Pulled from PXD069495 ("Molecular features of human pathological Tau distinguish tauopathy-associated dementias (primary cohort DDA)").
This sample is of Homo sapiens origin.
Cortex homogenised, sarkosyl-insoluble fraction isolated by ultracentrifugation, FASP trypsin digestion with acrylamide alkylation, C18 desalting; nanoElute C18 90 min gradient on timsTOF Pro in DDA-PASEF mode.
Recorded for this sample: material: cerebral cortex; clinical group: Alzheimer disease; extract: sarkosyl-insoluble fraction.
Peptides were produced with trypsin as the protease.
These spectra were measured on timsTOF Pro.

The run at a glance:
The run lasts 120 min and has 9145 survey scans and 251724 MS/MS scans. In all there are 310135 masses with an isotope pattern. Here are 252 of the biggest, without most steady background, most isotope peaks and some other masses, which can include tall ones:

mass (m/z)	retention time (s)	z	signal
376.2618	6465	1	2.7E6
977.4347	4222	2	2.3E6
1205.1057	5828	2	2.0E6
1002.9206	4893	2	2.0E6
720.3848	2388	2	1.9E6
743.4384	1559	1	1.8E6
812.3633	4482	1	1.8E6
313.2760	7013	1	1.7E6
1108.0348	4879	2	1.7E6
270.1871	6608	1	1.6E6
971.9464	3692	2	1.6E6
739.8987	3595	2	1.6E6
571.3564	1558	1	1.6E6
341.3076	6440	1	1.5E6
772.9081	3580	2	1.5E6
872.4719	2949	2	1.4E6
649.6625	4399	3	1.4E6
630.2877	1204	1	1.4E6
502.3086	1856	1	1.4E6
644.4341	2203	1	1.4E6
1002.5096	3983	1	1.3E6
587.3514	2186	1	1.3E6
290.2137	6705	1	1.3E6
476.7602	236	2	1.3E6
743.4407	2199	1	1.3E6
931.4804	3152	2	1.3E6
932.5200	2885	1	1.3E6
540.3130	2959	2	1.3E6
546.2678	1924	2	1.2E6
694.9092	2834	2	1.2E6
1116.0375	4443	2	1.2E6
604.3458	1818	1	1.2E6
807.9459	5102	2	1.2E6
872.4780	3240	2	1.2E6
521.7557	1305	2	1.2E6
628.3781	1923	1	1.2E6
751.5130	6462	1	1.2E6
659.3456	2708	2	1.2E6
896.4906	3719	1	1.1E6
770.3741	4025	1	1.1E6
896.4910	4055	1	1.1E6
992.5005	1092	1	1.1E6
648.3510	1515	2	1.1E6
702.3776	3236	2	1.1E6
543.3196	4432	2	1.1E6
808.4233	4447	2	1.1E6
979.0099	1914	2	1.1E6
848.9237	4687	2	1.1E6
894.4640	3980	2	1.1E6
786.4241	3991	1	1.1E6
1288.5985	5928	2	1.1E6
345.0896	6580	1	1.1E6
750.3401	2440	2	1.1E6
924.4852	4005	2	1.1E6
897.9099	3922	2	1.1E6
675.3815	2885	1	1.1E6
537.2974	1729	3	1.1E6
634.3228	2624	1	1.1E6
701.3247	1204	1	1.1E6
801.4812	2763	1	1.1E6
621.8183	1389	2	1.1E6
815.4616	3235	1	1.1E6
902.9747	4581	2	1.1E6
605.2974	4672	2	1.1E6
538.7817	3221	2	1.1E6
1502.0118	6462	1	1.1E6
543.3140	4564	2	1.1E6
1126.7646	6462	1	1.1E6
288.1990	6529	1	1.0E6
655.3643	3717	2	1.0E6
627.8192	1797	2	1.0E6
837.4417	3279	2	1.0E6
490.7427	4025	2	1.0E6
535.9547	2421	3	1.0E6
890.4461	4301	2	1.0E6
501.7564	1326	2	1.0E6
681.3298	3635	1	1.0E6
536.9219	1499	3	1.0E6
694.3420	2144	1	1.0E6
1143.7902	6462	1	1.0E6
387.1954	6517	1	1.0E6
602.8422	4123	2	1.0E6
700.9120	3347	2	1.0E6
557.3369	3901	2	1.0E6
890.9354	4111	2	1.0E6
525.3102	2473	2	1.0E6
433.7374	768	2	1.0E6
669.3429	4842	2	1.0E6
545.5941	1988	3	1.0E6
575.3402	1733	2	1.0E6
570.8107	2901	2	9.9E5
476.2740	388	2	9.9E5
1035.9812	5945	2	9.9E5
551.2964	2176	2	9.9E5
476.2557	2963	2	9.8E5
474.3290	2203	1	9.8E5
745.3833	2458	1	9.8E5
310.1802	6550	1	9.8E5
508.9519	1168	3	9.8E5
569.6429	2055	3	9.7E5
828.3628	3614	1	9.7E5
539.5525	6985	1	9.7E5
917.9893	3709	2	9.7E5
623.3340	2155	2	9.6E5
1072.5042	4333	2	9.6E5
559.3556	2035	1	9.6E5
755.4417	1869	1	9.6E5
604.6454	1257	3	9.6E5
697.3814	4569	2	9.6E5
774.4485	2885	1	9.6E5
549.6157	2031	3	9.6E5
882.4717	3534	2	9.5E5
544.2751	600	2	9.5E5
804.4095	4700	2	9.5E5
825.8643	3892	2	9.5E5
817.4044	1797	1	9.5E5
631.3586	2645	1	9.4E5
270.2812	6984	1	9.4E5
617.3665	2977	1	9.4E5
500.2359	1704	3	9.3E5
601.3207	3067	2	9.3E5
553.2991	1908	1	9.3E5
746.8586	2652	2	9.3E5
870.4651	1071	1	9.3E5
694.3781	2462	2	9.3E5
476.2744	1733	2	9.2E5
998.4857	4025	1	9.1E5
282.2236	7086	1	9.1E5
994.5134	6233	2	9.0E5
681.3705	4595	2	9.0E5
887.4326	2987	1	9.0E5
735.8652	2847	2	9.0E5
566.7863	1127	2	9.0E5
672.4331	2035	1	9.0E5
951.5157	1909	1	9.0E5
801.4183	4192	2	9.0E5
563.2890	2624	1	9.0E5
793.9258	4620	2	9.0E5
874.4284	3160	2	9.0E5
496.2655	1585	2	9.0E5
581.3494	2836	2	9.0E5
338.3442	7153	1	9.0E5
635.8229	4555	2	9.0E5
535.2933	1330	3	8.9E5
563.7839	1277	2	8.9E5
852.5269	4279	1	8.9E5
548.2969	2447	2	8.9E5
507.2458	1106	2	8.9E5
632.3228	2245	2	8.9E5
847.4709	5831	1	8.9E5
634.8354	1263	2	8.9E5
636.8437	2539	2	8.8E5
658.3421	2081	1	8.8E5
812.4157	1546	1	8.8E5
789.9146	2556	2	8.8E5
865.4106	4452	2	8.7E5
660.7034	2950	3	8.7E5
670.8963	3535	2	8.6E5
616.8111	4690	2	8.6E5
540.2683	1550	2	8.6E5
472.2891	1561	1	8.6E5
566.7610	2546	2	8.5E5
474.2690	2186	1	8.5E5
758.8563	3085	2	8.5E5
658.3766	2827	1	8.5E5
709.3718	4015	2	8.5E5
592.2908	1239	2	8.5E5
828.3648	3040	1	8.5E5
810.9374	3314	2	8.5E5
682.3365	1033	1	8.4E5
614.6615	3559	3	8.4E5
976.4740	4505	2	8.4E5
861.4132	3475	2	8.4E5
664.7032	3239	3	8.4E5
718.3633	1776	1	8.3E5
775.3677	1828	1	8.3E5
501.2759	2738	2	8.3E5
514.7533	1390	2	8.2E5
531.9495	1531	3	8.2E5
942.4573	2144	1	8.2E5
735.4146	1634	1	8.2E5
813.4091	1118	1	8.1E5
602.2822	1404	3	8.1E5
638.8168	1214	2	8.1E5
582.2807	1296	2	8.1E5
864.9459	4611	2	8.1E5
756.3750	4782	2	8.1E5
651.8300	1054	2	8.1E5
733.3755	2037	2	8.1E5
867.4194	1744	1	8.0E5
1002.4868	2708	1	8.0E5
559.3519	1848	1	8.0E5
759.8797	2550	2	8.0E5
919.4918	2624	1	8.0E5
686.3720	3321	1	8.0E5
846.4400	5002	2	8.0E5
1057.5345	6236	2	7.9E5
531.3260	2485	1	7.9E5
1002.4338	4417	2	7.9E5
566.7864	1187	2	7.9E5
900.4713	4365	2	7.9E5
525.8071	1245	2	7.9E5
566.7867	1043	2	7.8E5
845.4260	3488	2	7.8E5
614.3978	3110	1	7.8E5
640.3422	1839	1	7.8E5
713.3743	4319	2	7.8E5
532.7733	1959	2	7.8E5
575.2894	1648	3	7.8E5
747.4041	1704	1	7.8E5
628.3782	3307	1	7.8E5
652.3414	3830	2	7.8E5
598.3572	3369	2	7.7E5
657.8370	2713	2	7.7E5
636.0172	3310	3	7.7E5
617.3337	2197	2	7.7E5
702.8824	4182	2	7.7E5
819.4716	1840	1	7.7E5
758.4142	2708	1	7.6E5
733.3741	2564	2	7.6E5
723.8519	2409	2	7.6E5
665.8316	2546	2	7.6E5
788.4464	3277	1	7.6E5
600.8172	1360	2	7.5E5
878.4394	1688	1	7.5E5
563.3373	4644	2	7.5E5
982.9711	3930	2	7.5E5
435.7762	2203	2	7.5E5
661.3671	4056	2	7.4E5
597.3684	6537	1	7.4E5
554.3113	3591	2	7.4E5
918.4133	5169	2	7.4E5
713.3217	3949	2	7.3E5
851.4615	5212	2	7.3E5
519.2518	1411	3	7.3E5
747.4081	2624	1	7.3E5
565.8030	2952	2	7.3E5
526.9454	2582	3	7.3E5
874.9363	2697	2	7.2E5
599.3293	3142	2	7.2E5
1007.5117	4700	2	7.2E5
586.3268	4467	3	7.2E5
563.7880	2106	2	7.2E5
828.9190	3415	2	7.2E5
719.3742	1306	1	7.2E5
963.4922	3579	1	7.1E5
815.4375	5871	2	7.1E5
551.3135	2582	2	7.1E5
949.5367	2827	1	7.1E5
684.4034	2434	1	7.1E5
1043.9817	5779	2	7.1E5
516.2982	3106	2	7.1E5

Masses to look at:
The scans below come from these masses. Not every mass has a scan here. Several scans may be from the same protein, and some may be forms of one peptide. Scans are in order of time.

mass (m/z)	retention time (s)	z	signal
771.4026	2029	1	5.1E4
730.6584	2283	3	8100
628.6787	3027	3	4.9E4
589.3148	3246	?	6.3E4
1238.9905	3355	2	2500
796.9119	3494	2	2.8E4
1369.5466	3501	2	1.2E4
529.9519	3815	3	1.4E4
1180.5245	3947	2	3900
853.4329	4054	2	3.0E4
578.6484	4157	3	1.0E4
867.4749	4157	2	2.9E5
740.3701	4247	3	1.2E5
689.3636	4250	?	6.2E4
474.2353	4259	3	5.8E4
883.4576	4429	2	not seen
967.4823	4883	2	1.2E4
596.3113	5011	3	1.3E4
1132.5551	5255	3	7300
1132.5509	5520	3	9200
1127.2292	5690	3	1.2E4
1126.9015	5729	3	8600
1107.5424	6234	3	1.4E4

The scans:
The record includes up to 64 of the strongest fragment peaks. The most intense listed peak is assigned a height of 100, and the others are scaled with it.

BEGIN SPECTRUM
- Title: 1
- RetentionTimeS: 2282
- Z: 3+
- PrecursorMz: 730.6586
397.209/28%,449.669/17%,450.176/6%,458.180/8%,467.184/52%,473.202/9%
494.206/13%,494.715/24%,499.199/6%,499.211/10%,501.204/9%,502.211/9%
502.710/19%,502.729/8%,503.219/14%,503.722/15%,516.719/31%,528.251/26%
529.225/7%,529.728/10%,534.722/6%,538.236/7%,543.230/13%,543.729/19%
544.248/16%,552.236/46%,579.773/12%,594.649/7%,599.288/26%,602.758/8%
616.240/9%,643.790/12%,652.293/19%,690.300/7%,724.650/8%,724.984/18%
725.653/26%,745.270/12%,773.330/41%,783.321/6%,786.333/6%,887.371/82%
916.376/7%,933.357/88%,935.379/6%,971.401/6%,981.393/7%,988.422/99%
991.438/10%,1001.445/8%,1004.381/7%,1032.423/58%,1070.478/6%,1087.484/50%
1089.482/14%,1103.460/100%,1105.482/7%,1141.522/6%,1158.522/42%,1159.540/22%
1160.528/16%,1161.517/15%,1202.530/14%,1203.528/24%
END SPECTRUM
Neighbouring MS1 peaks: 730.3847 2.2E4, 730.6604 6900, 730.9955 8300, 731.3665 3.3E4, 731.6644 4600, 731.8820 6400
Ranking:
#1 STEDRDNDVAVTNC[Propionamide]AMSYK: 0.99
Fragment ions: 397.209 is y3, 458.180 is b8-H2O²⁺, 467.184 is b8²⁺, 494.715 is y8²⁺, 501.204 is DRDN internal, 516.719 is b9²⁺, 528.251 is y4, 543.230 is b10-H2O²⁺, 543.729 is b10-NH3²⁺, 544.248 is y9²⁺, 552.236 is b10²⁺, 579.773 is y10²⁺, 599.288 is y5, 643.790 is b12-NH3²⁺, 652.293 is b12²⁺, 724.650 is parent-H2O³⁺, 724.984 is parent-NH3³⁺, 773.330 is y6, 887.371 is y7, 933.357 is b8, 971.401 is y8-NH3, 988.422 is y8, 1001.445 is y17²⁺, 1032.423 is b9, 1070.478 is y9-NH3, 1087.484 is y9, 1103.460 is b10, 1141.522 is y10-NH3, 1158.522 is y10, 1202.530 is b11

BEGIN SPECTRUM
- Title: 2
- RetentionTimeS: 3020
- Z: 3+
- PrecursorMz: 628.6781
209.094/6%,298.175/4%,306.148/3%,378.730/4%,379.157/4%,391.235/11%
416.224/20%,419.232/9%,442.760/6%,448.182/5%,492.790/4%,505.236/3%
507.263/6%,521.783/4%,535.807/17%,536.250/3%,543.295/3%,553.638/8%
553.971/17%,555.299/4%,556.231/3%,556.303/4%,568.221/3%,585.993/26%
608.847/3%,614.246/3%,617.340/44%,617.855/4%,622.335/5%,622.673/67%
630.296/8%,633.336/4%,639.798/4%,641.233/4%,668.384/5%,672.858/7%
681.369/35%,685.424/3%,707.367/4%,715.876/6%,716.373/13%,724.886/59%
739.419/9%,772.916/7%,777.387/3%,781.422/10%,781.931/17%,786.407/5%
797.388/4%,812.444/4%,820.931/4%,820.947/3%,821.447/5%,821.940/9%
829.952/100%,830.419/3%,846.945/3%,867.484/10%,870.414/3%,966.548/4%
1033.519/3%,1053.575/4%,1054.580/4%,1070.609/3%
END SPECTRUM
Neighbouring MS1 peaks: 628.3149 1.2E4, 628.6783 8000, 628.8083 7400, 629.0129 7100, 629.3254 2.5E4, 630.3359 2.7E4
Ranking:
#1 QPPLSQYSVQALRPGSR: 0.99
Fragment ions: 209.094 is b2-NH3, 298.175 is PLS internal, 306.148 is b3-NH3, 378.730 is y7²⁺, 416.224 is y4, 419.232 is b4-NH3, 442.760 is y8²⁺, 535.807 is y10²⁺, 553.638 is y15³⁺, 555.299 is y5-NH3, 585.993 is y16³⁺, 617.340 is y11²⁺, 622.673 is parent-H2O³⁺, 633.336 is b6-H2O, 668.384 is y6-NH3, 672.858 is y12-NH3²⁺, 681.369 is y12²⁺, 715.876 is y13-H2O²⁺, 716.373 is y13-NH3²⁺, 724.886 is y13²⁺, 739.419 is y7-NH3, 772.916 is y14-NH3²⁺, 781.422 is y14²⁺, 797.388 is b7-NH3, 820.947 is y15-H2O²⁺, 821.447 is y15-NH3²⁺, 829.952 is y15²⁺, 846.945 is b16-NH3²⁺, 867.484 is y8-NH3, 966.548 is y9-NH3, 1053.575 is y10-NH3, 1054.580 is y10-NH3 M+1, 1070.609 is y10

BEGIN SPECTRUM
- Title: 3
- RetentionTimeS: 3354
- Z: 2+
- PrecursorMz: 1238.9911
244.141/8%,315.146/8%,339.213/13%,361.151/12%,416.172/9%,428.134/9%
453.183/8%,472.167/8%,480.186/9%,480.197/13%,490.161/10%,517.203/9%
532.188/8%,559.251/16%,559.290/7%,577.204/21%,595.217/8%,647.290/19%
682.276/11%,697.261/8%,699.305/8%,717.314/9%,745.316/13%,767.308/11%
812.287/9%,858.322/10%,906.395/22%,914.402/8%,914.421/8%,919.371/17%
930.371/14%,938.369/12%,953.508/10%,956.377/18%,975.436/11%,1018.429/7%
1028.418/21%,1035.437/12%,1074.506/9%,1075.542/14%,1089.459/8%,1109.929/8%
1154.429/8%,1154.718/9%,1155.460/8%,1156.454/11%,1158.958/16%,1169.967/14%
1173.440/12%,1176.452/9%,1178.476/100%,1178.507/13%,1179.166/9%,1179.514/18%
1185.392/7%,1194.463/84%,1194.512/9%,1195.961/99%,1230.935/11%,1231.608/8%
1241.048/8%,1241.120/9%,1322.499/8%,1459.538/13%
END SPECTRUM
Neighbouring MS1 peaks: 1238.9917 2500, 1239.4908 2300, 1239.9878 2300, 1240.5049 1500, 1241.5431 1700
Ranking: not identified

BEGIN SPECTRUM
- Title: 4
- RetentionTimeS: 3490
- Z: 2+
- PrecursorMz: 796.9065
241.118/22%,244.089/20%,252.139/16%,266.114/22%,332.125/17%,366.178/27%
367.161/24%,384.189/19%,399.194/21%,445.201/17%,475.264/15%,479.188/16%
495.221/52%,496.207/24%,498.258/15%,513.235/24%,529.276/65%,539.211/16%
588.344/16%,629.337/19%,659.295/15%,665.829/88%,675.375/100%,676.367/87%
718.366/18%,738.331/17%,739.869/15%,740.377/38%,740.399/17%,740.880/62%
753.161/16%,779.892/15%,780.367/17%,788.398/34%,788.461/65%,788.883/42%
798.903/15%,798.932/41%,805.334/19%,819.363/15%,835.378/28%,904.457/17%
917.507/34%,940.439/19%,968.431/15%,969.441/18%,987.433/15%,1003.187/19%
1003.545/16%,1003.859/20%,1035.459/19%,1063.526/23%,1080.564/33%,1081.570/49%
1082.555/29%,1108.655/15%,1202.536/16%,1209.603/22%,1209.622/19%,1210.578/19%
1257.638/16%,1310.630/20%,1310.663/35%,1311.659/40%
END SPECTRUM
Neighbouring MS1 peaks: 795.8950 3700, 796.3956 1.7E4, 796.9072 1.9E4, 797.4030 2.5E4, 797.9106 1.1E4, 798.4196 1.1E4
Ranking:
#1 NPATEYEISLNSVR: 0.99
Fragment ions: 266.114 is b3-NH3, 366.178 is b4-H2O, 367.161 is b4-NH3, 384.189 is b4, 475.264 is y4, 495.221 is b5-H2O, 496.207 is b5-NH3, 513.235 is b5, 588.344 is y5, 675.375 is y6, 739.869 is y13²⁺, 788.398 is parent-NH3²⁺, 788.461 is y7, 805.334 is b7, 917.507 is y8, 987.433 is b9-H2O, 1063.526 is y9-NH3, 1080.564 is y9, 1209.603 is y10, 1310.663 is y11, 1311.659 is y11 M+1

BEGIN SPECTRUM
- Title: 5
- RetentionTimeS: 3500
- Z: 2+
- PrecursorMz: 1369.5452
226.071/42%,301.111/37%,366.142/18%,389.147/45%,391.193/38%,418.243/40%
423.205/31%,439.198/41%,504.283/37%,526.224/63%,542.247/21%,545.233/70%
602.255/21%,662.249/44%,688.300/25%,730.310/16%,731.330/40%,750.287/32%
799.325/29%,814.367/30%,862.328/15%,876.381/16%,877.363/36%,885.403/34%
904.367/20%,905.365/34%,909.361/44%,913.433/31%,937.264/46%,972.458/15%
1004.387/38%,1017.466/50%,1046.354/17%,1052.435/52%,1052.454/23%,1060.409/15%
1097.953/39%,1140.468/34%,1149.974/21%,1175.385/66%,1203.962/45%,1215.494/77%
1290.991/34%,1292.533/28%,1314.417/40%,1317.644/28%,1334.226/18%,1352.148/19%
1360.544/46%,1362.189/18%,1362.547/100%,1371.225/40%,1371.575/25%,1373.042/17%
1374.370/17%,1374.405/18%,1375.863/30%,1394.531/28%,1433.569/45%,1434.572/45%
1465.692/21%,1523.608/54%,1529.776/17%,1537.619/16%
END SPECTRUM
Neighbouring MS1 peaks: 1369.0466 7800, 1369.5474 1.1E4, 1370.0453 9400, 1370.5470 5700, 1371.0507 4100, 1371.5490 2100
Ranking:
#1 GVC[Propionamide]VDGQC[Propionamide]IC[Propionamide]DSEYSGDDC[Propionamide]SELR with an M+1 precursor: 0.50
Fragment ions: 301.111 is DGQ internal, 389.147 is C[Propionamide]VD internal, 504.283 is y4, 545.233 is b5, 602.255 is b6, 730.310 is b7, 904.367 is b8, 905.365 is b8 M+1, 1004.387 is y16²⁺, 1017.466 is b9, 1052.435 is y9, 1203.962 is y20²⁺, 1215.494 is y10, 1290.991 is y21²⁺, 1360.544 is parent-NH3²⁺

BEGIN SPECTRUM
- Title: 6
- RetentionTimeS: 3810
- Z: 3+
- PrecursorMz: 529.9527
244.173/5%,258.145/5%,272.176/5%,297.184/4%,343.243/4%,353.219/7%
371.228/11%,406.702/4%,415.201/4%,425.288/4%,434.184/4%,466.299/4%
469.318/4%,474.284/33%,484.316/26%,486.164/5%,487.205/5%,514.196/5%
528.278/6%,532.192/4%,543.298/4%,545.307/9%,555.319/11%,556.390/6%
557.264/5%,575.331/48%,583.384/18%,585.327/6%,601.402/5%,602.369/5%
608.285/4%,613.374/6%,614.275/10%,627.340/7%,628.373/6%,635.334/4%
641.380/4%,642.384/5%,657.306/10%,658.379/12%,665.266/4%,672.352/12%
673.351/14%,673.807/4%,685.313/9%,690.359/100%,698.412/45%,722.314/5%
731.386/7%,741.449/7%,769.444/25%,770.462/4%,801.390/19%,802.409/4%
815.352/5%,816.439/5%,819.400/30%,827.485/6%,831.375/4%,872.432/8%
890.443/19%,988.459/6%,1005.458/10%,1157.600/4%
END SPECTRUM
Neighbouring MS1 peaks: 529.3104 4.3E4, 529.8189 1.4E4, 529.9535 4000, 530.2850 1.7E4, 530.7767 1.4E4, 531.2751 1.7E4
Ranking:
#1 KELIVDAEDTWIR: 0.99
Fragment ions: 258.145 is b2, 353.219 is b3-H2O, 371.228 is b3, 466.299 is b4-H2O, 474.284 is y3, 484.316 is b4, 575.331 is y4, 583.384 is b5, 672.352 is y5-H2O, 690.359 is y5, 698.412 is b6, 741.449 is a7, 769.444 is b7, 801.390 is y6-H2O, 819.400 is y6, 872.432 is y7-H2O, 890.443 is y7, 1005.458 is y8

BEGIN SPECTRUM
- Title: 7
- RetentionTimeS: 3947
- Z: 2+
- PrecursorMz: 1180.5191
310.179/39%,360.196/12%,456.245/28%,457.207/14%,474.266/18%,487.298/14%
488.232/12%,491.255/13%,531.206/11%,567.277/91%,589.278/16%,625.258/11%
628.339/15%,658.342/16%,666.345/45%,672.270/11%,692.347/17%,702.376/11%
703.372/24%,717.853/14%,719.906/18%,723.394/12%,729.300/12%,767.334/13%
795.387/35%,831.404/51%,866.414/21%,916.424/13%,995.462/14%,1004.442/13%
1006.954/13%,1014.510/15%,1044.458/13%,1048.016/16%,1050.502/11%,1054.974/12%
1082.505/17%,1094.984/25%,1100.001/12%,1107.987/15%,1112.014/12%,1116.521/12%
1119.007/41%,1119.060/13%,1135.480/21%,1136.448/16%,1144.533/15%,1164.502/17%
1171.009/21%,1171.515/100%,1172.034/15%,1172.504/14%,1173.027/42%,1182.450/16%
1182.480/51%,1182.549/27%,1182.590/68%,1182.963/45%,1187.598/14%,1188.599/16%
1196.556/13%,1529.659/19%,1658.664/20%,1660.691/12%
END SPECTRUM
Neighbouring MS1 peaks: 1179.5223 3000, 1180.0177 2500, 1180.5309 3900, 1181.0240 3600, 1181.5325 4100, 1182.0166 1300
Ranking:
#1 TATSLDLEW[Dioxidation]DNSEAEVQEYK: 0.90
Fragment ions: 310.179 is y2, 456.245 is b5-H2O, 567.277 is y4, 589.278 is b6, 666.345 is y5, 702.376 is b7, 795.387 is y6, 831.404 is b8, 866.414 is y7, 995.462 is y8, 1082.505 is y9, 1164.502 is b10, 1171.515 is parent-H2O²⁺, 1172.034 is parent-NH3²⁺, 1196.556 is y10, 1529.659 is y12, 1658.664 is y13

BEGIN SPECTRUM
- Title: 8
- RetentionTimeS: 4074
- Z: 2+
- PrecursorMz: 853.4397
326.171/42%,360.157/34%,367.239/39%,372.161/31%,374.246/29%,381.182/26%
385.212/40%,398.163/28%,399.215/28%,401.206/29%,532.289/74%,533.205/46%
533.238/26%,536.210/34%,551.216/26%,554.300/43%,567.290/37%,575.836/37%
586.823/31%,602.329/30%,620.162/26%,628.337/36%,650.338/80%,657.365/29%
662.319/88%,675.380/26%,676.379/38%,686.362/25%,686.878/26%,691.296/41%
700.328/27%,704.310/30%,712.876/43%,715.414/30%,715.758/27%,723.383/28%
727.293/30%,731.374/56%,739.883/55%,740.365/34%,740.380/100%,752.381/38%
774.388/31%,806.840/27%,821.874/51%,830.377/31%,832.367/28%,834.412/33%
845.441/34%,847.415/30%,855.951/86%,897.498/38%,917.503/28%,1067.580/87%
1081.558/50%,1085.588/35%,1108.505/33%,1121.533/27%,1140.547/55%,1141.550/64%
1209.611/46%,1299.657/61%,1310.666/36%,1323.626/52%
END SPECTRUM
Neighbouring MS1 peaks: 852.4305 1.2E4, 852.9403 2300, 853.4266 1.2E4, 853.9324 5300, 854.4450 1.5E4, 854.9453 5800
Compared with scan 4, the neutral mass is about 113.07 Da heavier. The peaks in common include that scan's y6, y8, y10, y11 and y13²⁺.
Ranking:
#1 LNPATEYEISLNSVR: 0.90
Fragment ions: 657.365 is y6-H2O, 675.380 is y6, 731.374 is y13-NH3²⁺, 739.883 is y13²⁺, 917.503 is y8, 1209.611 is y10, 1310.666 is y11

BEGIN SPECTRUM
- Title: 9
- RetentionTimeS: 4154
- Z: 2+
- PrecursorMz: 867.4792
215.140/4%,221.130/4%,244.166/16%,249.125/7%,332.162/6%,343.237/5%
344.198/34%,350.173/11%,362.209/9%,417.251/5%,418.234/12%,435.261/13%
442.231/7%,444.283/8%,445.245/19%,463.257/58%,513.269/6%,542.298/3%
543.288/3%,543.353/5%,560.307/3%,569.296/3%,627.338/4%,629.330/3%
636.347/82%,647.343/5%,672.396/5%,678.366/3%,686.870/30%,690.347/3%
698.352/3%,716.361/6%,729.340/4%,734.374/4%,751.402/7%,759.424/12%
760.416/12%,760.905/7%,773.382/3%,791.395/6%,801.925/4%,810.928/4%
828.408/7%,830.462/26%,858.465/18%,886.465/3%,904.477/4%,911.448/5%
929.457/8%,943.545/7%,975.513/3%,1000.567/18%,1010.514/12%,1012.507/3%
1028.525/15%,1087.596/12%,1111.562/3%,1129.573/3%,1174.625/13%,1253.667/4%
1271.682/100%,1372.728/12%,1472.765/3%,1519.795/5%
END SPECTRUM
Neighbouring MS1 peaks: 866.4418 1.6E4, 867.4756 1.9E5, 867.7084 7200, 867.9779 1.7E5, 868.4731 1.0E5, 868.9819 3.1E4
Ranking:
#1 ITFTPSSGIASEVTVPK: 0.99
Fragment ions: 215.140 is b2, 221.130 is TF-CO internal, 244.166 is y2, 249.125 is TF internal, 332.162 is TFT-H2O internal, 343.237 is y3, 344.198 is b3-H2O, 350.173 is TFT internal, 362.209 is b3, 435.261 is a4, 442.231 is PSSGI internal, 444.283 is y4, 445.245 is b4-H2O, 463.257 is b4, 513.269 is PSSGIA internal, 542.298 is b5-H2O, 543.353 is y5, 560.307 is b5, 627.338 is y13-H2O²⁺, 629.330 is b6-H2O, 636.347 is y13²⁺, 647.343 is b6, 672.396 is y6, 678.366 is y14-NH3²⁺, 686.870 is y14²⁺, 716.361 is b7-H2O, 734.374 is b7, 751.402 is y15-H2O²⁺, 759.424 is y7, 760.416 is y15²⁺, 773.382 is b8-H2O, 791.395 is b8, 801.925 is y16-H2O²⁺, 810.928 is y16²⁺, 830.462 is y8, 858.465 is parent-H2O²⁺, 886.465 is b9-H2O, 904.477 is b9, 943.545 is y9, 975.513 is b10, 1000.567 is y10, 1087.596 is y11, 1174.625 is y12, 1253.667 is y13-H2O, 1271.682 is y13, 1372.728 is y14, 1472.765 is b15-H2O, 1519.795 is y15

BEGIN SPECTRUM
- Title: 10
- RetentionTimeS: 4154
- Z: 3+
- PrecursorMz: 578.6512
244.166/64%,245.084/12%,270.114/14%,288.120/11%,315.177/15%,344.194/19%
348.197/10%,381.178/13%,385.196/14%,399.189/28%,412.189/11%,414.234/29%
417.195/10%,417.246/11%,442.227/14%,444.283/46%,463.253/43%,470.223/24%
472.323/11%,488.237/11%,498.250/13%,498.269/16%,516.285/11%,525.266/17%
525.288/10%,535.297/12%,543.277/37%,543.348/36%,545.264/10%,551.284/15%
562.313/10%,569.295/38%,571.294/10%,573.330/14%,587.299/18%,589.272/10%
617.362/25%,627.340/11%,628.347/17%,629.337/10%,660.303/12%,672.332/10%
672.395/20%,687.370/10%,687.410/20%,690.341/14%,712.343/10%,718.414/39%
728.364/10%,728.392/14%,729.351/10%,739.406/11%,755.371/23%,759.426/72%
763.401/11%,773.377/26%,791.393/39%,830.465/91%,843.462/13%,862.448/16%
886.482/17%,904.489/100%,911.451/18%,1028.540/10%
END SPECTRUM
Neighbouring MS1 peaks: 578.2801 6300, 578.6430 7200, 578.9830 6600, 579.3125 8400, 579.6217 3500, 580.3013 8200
The same neutral mass as scan 9, at another charge and at about the same time. The peaks in common include scan 9's b8, b9, y2, y4, y5, y6, y7 and y8.
Ranking:
#1 ITFTPSSGIASEVTVPK: 0.99
Fragment ions: 244.166 is y2, 288.120 is ASE internal, 344.194 is b3-H2O, 417.195 is SEVT internal, 442.227 is PSSGI internal, 444.283 is y4, 463.253 is b4, 535.297 is y11-H2O²⁺, 543.348 is y5, 627.340 is y13-H2O²⁺, 629.337 is b6-H2O, 672.395 is y6, 759.426 is y7, 763.401 is a8, 773.377 is b8-H2O, 791.393 is b8, 830.465 is y8, 904.489 is b9

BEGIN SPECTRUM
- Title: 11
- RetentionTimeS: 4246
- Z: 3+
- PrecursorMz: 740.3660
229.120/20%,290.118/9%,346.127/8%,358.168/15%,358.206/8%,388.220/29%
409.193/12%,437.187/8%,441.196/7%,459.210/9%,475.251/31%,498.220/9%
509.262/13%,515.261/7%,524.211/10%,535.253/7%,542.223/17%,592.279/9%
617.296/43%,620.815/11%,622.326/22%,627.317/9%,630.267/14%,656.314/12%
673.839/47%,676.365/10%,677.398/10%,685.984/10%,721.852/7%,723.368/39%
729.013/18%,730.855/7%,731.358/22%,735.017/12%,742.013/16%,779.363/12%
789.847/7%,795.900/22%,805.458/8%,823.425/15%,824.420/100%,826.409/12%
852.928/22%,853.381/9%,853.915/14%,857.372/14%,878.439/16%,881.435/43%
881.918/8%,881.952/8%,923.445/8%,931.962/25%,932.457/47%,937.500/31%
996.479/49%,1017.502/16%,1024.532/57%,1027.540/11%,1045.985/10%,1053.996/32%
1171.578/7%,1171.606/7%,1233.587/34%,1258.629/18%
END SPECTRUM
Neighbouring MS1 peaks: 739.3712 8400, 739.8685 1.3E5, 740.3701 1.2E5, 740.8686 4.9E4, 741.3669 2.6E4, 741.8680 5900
Ranking:
#1 ASSGARVEDLSLREENSENR: 0.60
Fragment ions: 617.296 is y10²⁺, 673.839 is y11²⁺, 731.358 is y12²⁺, 1233.587 is y10
Looks chimeric with: GYSFSLTTFSPSGK (2+), giving 388.220 is y4, 475.251 is y5, 542.223 is b5, 622.326 is y6, 723.368 is y7, 824.420 is y8, 937.500 is y9, 1024.532 is y10, 1171.606 is y11, 1258.629 is y12

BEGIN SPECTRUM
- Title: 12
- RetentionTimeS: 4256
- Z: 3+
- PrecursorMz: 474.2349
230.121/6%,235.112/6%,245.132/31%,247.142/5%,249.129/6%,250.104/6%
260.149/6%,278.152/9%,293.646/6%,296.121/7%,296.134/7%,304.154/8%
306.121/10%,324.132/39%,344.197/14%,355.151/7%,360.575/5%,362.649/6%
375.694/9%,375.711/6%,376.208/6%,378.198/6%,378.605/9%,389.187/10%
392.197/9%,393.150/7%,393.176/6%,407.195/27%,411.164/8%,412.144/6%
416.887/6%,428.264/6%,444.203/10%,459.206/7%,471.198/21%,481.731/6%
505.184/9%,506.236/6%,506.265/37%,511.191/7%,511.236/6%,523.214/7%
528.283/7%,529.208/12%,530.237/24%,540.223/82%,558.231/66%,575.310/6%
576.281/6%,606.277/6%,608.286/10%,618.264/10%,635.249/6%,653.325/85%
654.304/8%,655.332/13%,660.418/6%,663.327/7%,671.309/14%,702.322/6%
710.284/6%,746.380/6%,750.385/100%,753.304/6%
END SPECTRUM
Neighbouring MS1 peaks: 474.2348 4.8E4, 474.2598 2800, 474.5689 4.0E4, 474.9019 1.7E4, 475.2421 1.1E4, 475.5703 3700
Ranking:
#1 GHEFSIPFVEMK: 0.99
Fragment ions: 247.142 is FV internal, 278.152 is y2, 296.134 is a3, 306.121 is b3-H2O, 324.132 is b3, 344.197 is PFV internal, 375.694 is y6²⁺, 389.187 is y3-H2O, 407.195 is y3, 471.198 is b4, 506.265 is y4, 530.237 is a5, 540.223 is b5-H2O, 558.231 is b5, 653.325 is y5, 671.309 is b6, 750.385 is y6

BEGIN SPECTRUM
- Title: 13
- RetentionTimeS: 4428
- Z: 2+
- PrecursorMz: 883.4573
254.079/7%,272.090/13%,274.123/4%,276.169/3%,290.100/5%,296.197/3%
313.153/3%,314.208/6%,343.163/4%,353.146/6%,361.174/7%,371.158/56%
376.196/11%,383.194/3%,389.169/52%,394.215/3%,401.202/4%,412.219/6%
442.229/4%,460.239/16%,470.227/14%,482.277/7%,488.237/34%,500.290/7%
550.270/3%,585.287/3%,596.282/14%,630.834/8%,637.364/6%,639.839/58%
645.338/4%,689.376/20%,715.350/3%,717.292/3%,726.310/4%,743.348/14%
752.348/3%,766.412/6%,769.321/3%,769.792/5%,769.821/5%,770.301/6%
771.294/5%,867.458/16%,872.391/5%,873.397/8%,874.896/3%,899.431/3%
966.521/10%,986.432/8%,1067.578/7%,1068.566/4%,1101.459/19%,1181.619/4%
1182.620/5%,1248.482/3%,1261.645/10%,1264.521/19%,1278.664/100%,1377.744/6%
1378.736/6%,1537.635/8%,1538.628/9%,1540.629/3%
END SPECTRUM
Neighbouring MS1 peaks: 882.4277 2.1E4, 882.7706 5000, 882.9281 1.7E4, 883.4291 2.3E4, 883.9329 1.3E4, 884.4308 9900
Ranking:
#1 DSSVVPNTVTEFTITR: 0.99
Fragment ions: 272.090 is b3-H2O, 276.169 is y2, 290.100 is b3, 296.197 is VVP internal, 313.153 is PNT internal, 361.174 is a4, 371.158 is b4-H2O, 389.169 is b4, 412.219 is VPNT internal, 460.239 is a5, 470.227 is b5-H2O, 488.237 is b5, 585.287 is b6, 630.834 is y11-H2O²⁺, 637.364 is y5, 639.839 is y11²⁺, 689.376 is y12²⁺, 766.412 is y6, 867.458 is y7, 966.521 is y8, 1067.578 is y9, 1181.619 is y10, 1182.620 is y10 M+1, 1261.645 is y11-NH3, 1278.664 is y11, 1377.744 is y12, 1378.736 is y12 M+1

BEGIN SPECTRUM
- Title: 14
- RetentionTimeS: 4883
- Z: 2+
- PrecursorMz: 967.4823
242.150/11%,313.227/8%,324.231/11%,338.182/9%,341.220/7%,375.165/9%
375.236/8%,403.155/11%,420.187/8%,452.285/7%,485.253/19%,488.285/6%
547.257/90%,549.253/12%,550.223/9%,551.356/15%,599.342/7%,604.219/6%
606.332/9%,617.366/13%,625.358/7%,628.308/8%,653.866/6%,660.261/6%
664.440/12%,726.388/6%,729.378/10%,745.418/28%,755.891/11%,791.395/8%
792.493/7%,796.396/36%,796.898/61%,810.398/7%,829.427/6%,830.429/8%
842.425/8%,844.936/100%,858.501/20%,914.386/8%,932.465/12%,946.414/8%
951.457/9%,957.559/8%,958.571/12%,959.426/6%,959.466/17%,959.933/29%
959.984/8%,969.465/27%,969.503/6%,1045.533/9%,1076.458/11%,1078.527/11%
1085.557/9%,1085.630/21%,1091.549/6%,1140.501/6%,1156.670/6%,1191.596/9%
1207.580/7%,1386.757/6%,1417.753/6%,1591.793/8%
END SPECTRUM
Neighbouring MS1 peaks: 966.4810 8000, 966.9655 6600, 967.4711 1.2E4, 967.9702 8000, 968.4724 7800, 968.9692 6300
Ranking: not identified

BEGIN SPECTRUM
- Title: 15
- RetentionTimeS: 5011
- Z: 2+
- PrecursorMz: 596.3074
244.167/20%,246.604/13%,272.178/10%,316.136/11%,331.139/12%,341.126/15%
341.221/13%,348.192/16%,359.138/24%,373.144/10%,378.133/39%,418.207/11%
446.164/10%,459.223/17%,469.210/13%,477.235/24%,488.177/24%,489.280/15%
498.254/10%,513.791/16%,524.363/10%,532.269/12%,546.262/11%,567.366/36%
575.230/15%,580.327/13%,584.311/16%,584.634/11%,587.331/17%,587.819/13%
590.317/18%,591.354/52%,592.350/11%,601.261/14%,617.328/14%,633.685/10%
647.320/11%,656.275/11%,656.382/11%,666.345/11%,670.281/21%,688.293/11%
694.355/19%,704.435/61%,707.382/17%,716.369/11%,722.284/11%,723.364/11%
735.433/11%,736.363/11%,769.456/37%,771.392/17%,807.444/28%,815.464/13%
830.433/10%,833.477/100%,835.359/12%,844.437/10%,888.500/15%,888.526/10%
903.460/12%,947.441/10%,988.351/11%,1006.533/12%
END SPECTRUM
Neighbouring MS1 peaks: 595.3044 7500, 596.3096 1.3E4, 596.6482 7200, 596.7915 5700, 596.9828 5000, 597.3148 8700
Ranking:
#1 DGWEISFIPK: 0.99
Fragment ions: 244.167 is y2, 331.139 is a3, 341.126 is b3-H2O, 348.192 is ISF internal, 359.138 is b3, 477.235 is EISF internal, 488.177 is b4, 591.354 is y5, 601.261 is b5, 670.281 is b6-H2O, 688.293 is b6, 704.435 is y6, 815.464 is y7-H2O, 833.477 is y7, 835.359 is b7

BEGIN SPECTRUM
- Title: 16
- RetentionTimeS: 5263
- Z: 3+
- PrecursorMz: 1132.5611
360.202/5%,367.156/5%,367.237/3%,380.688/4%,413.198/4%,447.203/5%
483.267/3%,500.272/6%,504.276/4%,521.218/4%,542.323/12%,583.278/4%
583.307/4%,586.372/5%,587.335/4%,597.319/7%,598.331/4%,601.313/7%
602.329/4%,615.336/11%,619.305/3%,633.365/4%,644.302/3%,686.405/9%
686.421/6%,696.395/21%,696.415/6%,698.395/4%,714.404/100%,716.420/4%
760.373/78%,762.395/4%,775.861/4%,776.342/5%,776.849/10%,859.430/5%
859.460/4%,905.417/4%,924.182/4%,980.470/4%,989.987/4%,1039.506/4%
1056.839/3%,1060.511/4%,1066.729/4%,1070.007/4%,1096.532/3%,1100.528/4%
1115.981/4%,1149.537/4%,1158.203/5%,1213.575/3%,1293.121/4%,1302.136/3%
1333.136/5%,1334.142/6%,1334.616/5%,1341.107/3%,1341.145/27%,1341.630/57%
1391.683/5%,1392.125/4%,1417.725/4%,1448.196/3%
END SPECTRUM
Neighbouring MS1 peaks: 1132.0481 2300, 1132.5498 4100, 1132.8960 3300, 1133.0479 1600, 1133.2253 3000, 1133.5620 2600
Ranking:
#1 ATLTDLVPGTEYGVGISAVM[Oxidation]N[Deamidated]SQQSVPATMNAR: 0.50
#2 ATLTDLVPGTEYGVGISAVM[Oxidation]NSQQ[Deamidated]SVPATMNAR: 0.15
#3 ATLTDLVPGTEYGVGISAVM[Oxidation]NSQ[Deamidated]QSVPATMNAR: 0.15
#4 ATLTDLVPGTEYGVGISAVM[Oxidation]NSQQSVPATMNAR with an M+1 precursor: 0.10
Fragment ions (top candidate): 360.202 is y3, 367.237 is LVPG internal, 380.688 is y7²⁺, 597.319 is b6-H2O, 615.336 is b6, 686.405 is a7, 696.395 is b7-H2O, 714.404 is b7, 760.373 is y7, 776.342 is y14²⁺, 776.849 is y14²⁺ M+1, 859.460 is y8, 989.987 is y19²⁺, 1039.506 is y20²⁺, 1149.537 is y22²⁺, 1293.121 is y25²⁺, 1333.136 is y26-NH3²⁺, 1341.630 is y26²⁺, 1417.725 is b14

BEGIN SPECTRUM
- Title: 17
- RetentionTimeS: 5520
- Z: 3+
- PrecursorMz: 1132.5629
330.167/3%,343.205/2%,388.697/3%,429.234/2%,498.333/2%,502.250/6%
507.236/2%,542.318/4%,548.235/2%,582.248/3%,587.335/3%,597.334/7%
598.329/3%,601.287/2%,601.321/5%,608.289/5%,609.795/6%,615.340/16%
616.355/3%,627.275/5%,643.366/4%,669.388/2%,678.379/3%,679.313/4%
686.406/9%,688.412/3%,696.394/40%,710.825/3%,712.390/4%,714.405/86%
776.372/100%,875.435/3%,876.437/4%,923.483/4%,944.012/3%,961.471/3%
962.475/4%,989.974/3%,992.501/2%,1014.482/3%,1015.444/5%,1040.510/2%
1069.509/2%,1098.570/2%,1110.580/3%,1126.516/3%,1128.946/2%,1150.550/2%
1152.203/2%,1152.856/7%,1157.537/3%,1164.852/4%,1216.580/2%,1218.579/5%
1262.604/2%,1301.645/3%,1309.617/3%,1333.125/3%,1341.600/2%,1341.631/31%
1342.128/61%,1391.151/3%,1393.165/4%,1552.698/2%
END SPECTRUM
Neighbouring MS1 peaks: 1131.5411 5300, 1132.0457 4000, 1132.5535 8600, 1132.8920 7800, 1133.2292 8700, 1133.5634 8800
Ranking:
#1 ATLTDLVPGTEYGVGISAVMN[Deamidated]SQQSVPATM[Oxidation]NAR: 0.65
Fragment ions: 330.167 is LTD internal, 429.234 is TDLV internal, 502.250 is b5, 507.236 is y4, 548.235 is PGTEY internal, 597.334 is b6-H2O, 601.287 is y11-NH3²⁺, 608.289 is y5, 609.795 is y11²⁺, 615.340 is b6, 679.313 is y6, 686.406 is a7, 696.394 is b7-H2O, 710.825 is y13²⁺, 714.405 is b7, 776.372 is y7, 875.435 is y8, 961.471 is y18²⁺, 962.475 is y9, 989.974 is y19²⁺, 1098.570 is b11, 1218.579 is y11, 1333.125 is y26-NH3²⁺, 1341.631 is y26²⁺, 1342.128 is y26²⁺ M+1, 1391.151 is y27²⁺

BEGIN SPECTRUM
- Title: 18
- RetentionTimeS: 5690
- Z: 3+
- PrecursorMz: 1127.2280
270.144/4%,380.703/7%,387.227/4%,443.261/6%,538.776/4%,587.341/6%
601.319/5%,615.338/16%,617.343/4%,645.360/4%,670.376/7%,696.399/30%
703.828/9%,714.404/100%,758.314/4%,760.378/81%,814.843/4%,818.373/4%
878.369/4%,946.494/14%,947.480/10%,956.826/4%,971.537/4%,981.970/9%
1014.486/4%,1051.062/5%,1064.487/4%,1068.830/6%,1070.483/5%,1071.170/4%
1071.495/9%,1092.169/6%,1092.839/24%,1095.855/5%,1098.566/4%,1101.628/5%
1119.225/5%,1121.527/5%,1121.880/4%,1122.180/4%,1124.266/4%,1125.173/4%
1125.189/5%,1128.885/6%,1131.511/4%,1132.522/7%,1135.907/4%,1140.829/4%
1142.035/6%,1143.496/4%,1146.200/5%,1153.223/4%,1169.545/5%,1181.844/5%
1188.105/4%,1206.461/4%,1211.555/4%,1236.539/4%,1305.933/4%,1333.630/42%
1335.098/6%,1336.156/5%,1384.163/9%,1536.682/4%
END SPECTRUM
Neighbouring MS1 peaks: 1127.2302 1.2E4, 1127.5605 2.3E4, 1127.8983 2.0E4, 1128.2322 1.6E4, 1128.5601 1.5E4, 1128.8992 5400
Ranking:
#1 ATLTDLVPGTEYGVGISAVMN[Deamidated]SQQSVPATMNAR: 0.40
#2 ATLTDLVPGTEYGVGISAVMNSQQ[Deamidated]SVPATMNAR: 0.10
#3 ATLTDLVPGTEYGVGISAVMNSQ[Deamidated]QSVPATMNAR: 0.05
These differ only in where the modification sits.
Fragment ions (top candidate): 270.144 is PAT internal, 387.227 is b4, 587.341 is a6, 615.338 is b6, 696.399 is b7-H2O, 714.404 is b7, 760.378 is y7, 946.494 is y9, 981.970 is y19²⁺, 1098.566 is b11, 1121.527 is parent-NH3³⁺, 1132.522 is y22-H2O²⁺, 1333.630 is y26²⁺

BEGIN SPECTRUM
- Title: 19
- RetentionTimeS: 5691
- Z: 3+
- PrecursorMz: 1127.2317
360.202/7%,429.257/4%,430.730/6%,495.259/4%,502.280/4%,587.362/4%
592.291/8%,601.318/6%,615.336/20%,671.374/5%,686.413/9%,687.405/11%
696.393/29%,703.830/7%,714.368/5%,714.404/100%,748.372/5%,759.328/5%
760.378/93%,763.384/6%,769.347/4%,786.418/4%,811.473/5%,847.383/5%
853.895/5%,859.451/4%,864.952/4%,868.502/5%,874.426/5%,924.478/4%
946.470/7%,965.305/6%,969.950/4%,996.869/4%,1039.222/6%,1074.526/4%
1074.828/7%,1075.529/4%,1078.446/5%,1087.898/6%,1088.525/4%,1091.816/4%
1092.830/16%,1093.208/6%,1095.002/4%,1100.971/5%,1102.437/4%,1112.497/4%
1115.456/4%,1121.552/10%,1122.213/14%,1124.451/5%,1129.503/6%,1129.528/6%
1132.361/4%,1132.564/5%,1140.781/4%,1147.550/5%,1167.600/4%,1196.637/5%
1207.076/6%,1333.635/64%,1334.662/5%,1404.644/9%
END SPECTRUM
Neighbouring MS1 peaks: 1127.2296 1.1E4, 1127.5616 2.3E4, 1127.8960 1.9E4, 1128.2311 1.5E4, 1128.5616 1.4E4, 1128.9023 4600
Ranking:
#1 ATLTDLVPGTEYGVGISAVMN[Deamidated]SQQSVPATMNAR: 0.40
#2 ATLTDLVPGTEYGVGISAVMNSQQ[Deamidated]SVPATMNAR: 0.40
#3 ATLTDLVPGTEYGVGISAVMNSQ[Deamidated]QSVPATMNAR: 0.10
These differ only in where the modification sits.
Fragment ions (top candidate): 360.202 is y3, 592.291 is y5, 615.336 is b6, 686.413 is a7, 696.393 is b7-H2O, 714.404 is b7, 760.378 is y7, 859.451 is y8, 946.470 is y9, 1074.526 is y10, 1075.529 is y10 M+1, 1121.552 is parent-NH3³⁺, 1132.564 is y22-H2O²⁺, 1333.635 is y26²⁺, 1404.644 is y13

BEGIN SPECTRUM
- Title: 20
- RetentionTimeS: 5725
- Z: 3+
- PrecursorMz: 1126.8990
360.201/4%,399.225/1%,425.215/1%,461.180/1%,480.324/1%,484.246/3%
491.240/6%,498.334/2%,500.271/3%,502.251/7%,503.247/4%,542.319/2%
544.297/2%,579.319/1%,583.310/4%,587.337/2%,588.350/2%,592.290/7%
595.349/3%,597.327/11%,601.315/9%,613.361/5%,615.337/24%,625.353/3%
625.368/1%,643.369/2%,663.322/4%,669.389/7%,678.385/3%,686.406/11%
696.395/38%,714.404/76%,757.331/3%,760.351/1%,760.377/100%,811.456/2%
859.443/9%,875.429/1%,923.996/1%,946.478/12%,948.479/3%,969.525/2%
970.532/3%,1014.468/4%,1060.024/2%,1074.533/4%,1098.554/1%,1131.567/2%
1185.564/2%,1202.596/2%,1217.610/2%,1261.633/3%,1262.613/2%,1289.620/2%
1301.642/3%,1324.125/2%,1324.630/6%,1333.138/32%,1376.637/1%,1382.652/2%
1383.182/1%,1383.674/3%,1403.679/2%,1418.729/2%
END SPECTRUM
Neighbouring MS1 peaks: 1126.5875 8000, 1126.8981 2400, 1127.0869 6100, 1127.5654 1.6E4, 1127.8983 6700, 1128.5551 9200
Ranking:
#1 ATLTDLVPGTEYGVGISAVMNSQQSVPATMNAR: 0.99
Fragment ions: 360.201 is y3, 461.180 is MNSQ internal, 484.246 is b5-H2O, 491.240 is y4, 502.251 is b5, 587.337 is a6, 592.290 is y5, 597.327 is b6-H2O, 615.337 is b6, 663.322 is y6, 686.406 is a7, 696.395 is b7-H2O, 714.404 is b7, 760.377 is y7, 811.456 is b8, 859.443 is y8, 946.478 is y9, 969.525 is b10, 1074.533 is y10, 1098.554 is b11, 1185.564 is y11-NH3, 1202.596 is y11, 1261.633 is b12, 1289.620 is y12, 1324.125 is y26-H2O²⁺, 1324.630 is y26-NH3²⁺, 1333.138 is y26²⁺, 1403.679 is y13

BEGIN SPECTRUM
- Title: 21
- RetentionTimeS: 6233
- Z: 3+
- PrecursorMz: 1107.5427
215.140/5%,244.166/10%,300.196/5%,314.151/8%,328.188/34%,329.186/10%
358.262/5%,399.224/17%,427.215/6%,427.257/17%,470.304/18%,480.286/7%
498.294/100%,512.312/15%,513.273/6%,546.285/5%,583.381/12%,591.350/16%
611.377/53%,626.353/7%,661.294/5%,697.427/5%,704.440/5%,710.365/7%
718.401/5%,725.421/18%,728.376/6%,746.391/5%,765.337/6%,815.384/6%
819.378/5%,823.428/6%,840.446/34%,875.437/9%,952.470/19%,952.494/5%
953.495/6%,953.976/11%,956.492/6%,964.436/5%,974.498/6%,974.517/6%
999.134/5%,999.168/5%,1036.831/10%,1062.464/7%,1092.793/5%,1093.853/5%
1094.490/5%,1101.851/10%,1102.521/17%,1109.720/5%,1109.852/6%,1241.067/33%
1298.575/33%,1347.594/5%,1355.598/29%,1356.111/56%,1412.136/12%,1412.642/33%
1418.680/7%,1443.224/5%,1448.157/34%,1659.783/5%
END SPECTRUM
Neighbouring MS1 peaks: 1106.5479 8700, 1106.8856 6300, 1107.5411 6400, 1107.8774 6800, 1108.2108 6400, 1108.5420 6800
Against scan 15, this peptide measures about 2129.01 Da heavier. Recurring here: that scan's y2, y5 and y6.
Ranking:
#1 TITETTVEVQWEPFSFSFDGWEISFIPK: 0.90
Fragment ions: 215.140 is b2, 244.166 is y2, 427.215 is b4-H2O, 546.285 is b5, 591.350 is y5, 704.440 is y6, 718.401 is a7, 728.376 is b7-H2O, 746.391 is b7, 875.437 is b8, 952.470 is y16²⁺, 956.492 is b9-H2O, 974.498 is b9, 1101.851 is parent-NH3³⁺, 1659.783 is y14

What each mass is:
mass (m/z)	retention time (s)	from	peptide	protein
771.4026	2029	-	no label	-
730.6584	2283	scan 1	STEDRDNDVAVTNC[Propionamide]AMSYK	TNR
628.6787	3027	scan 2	QPPLSQYSVQALRPGSR	TNR
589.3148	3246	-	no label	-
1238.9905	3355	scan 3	no label	-
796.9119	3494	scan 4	NPATEYEISLNSVR	TNR
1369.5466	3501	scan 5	GVC[Propionamide]VDGQC[Propionamide]IC[Propionamide]DSEYSGDDC[Propionamide]SELR with an M+1 precursor (uncertain)	TNR, if the peptide is right
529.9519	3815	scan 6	KELIVDAEDTWIR	TNR
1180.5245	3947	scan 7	TATSLDLEW[Dioxidation]DNSEAEVQEYK	TNR
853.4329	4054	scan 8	LNPATEYEISLNSVR	TNR
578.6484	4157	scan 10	ITFTPSSGIASEVTVPK	TNR
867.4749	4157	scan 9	ITFTPSSGIASEVTVPK	TNR
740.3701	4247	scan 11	ASSGARVEDLSLREENSENR (uncertain)	DOCK5, if the peptide is right
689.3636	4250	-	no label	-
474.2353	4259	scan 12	GHEFSIPFVEMK	TNR
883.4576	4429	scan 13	DSSVVPNTVTEFTITR	TNR
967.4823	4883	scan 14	no label	-
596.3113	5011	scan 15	DGWEISFIPK	TNR
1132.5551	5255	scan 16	ATLTDLVPGTEYGVGISAVM[Oxidation]N[Deamidated]SQQSVPATMNAR (modification uncertain)	TNR
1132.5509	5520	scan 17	ATLTDLVPGTEYGVGISAVMN[Deamidated]SQQSVPATM[Oxidation]NAR (uncertain)	TNR, if the peptide is right
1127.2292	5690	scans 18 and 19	ATLTDLVPGTEYGVGISAVMN[Deamidated]SQQSVPATMNAR (site uncertain)	TNR
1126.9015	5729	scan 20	ATLTDLVPGTEYGVGISAVMNSQQSVPATMNAR	TNR
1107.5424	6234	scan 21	TITETTVEVQWEPFSFSFDGWEISFIPK	TNR

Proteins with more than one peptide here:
- Scans 1, 2, 4, 6, 7, 8, 9, 10, 12, 13, 15, 16, 19, 20 and 21: 12 peptides of Tenascin-R (TNR, Q92752). These scans cover residues 425-452, 553-569, 606-625, 651-683, 718-734, 907-937, 1083-1095, 1277-1295 and 1328-1339 of its 1358 residues. Scans 5, 17 and 18 may belong here too.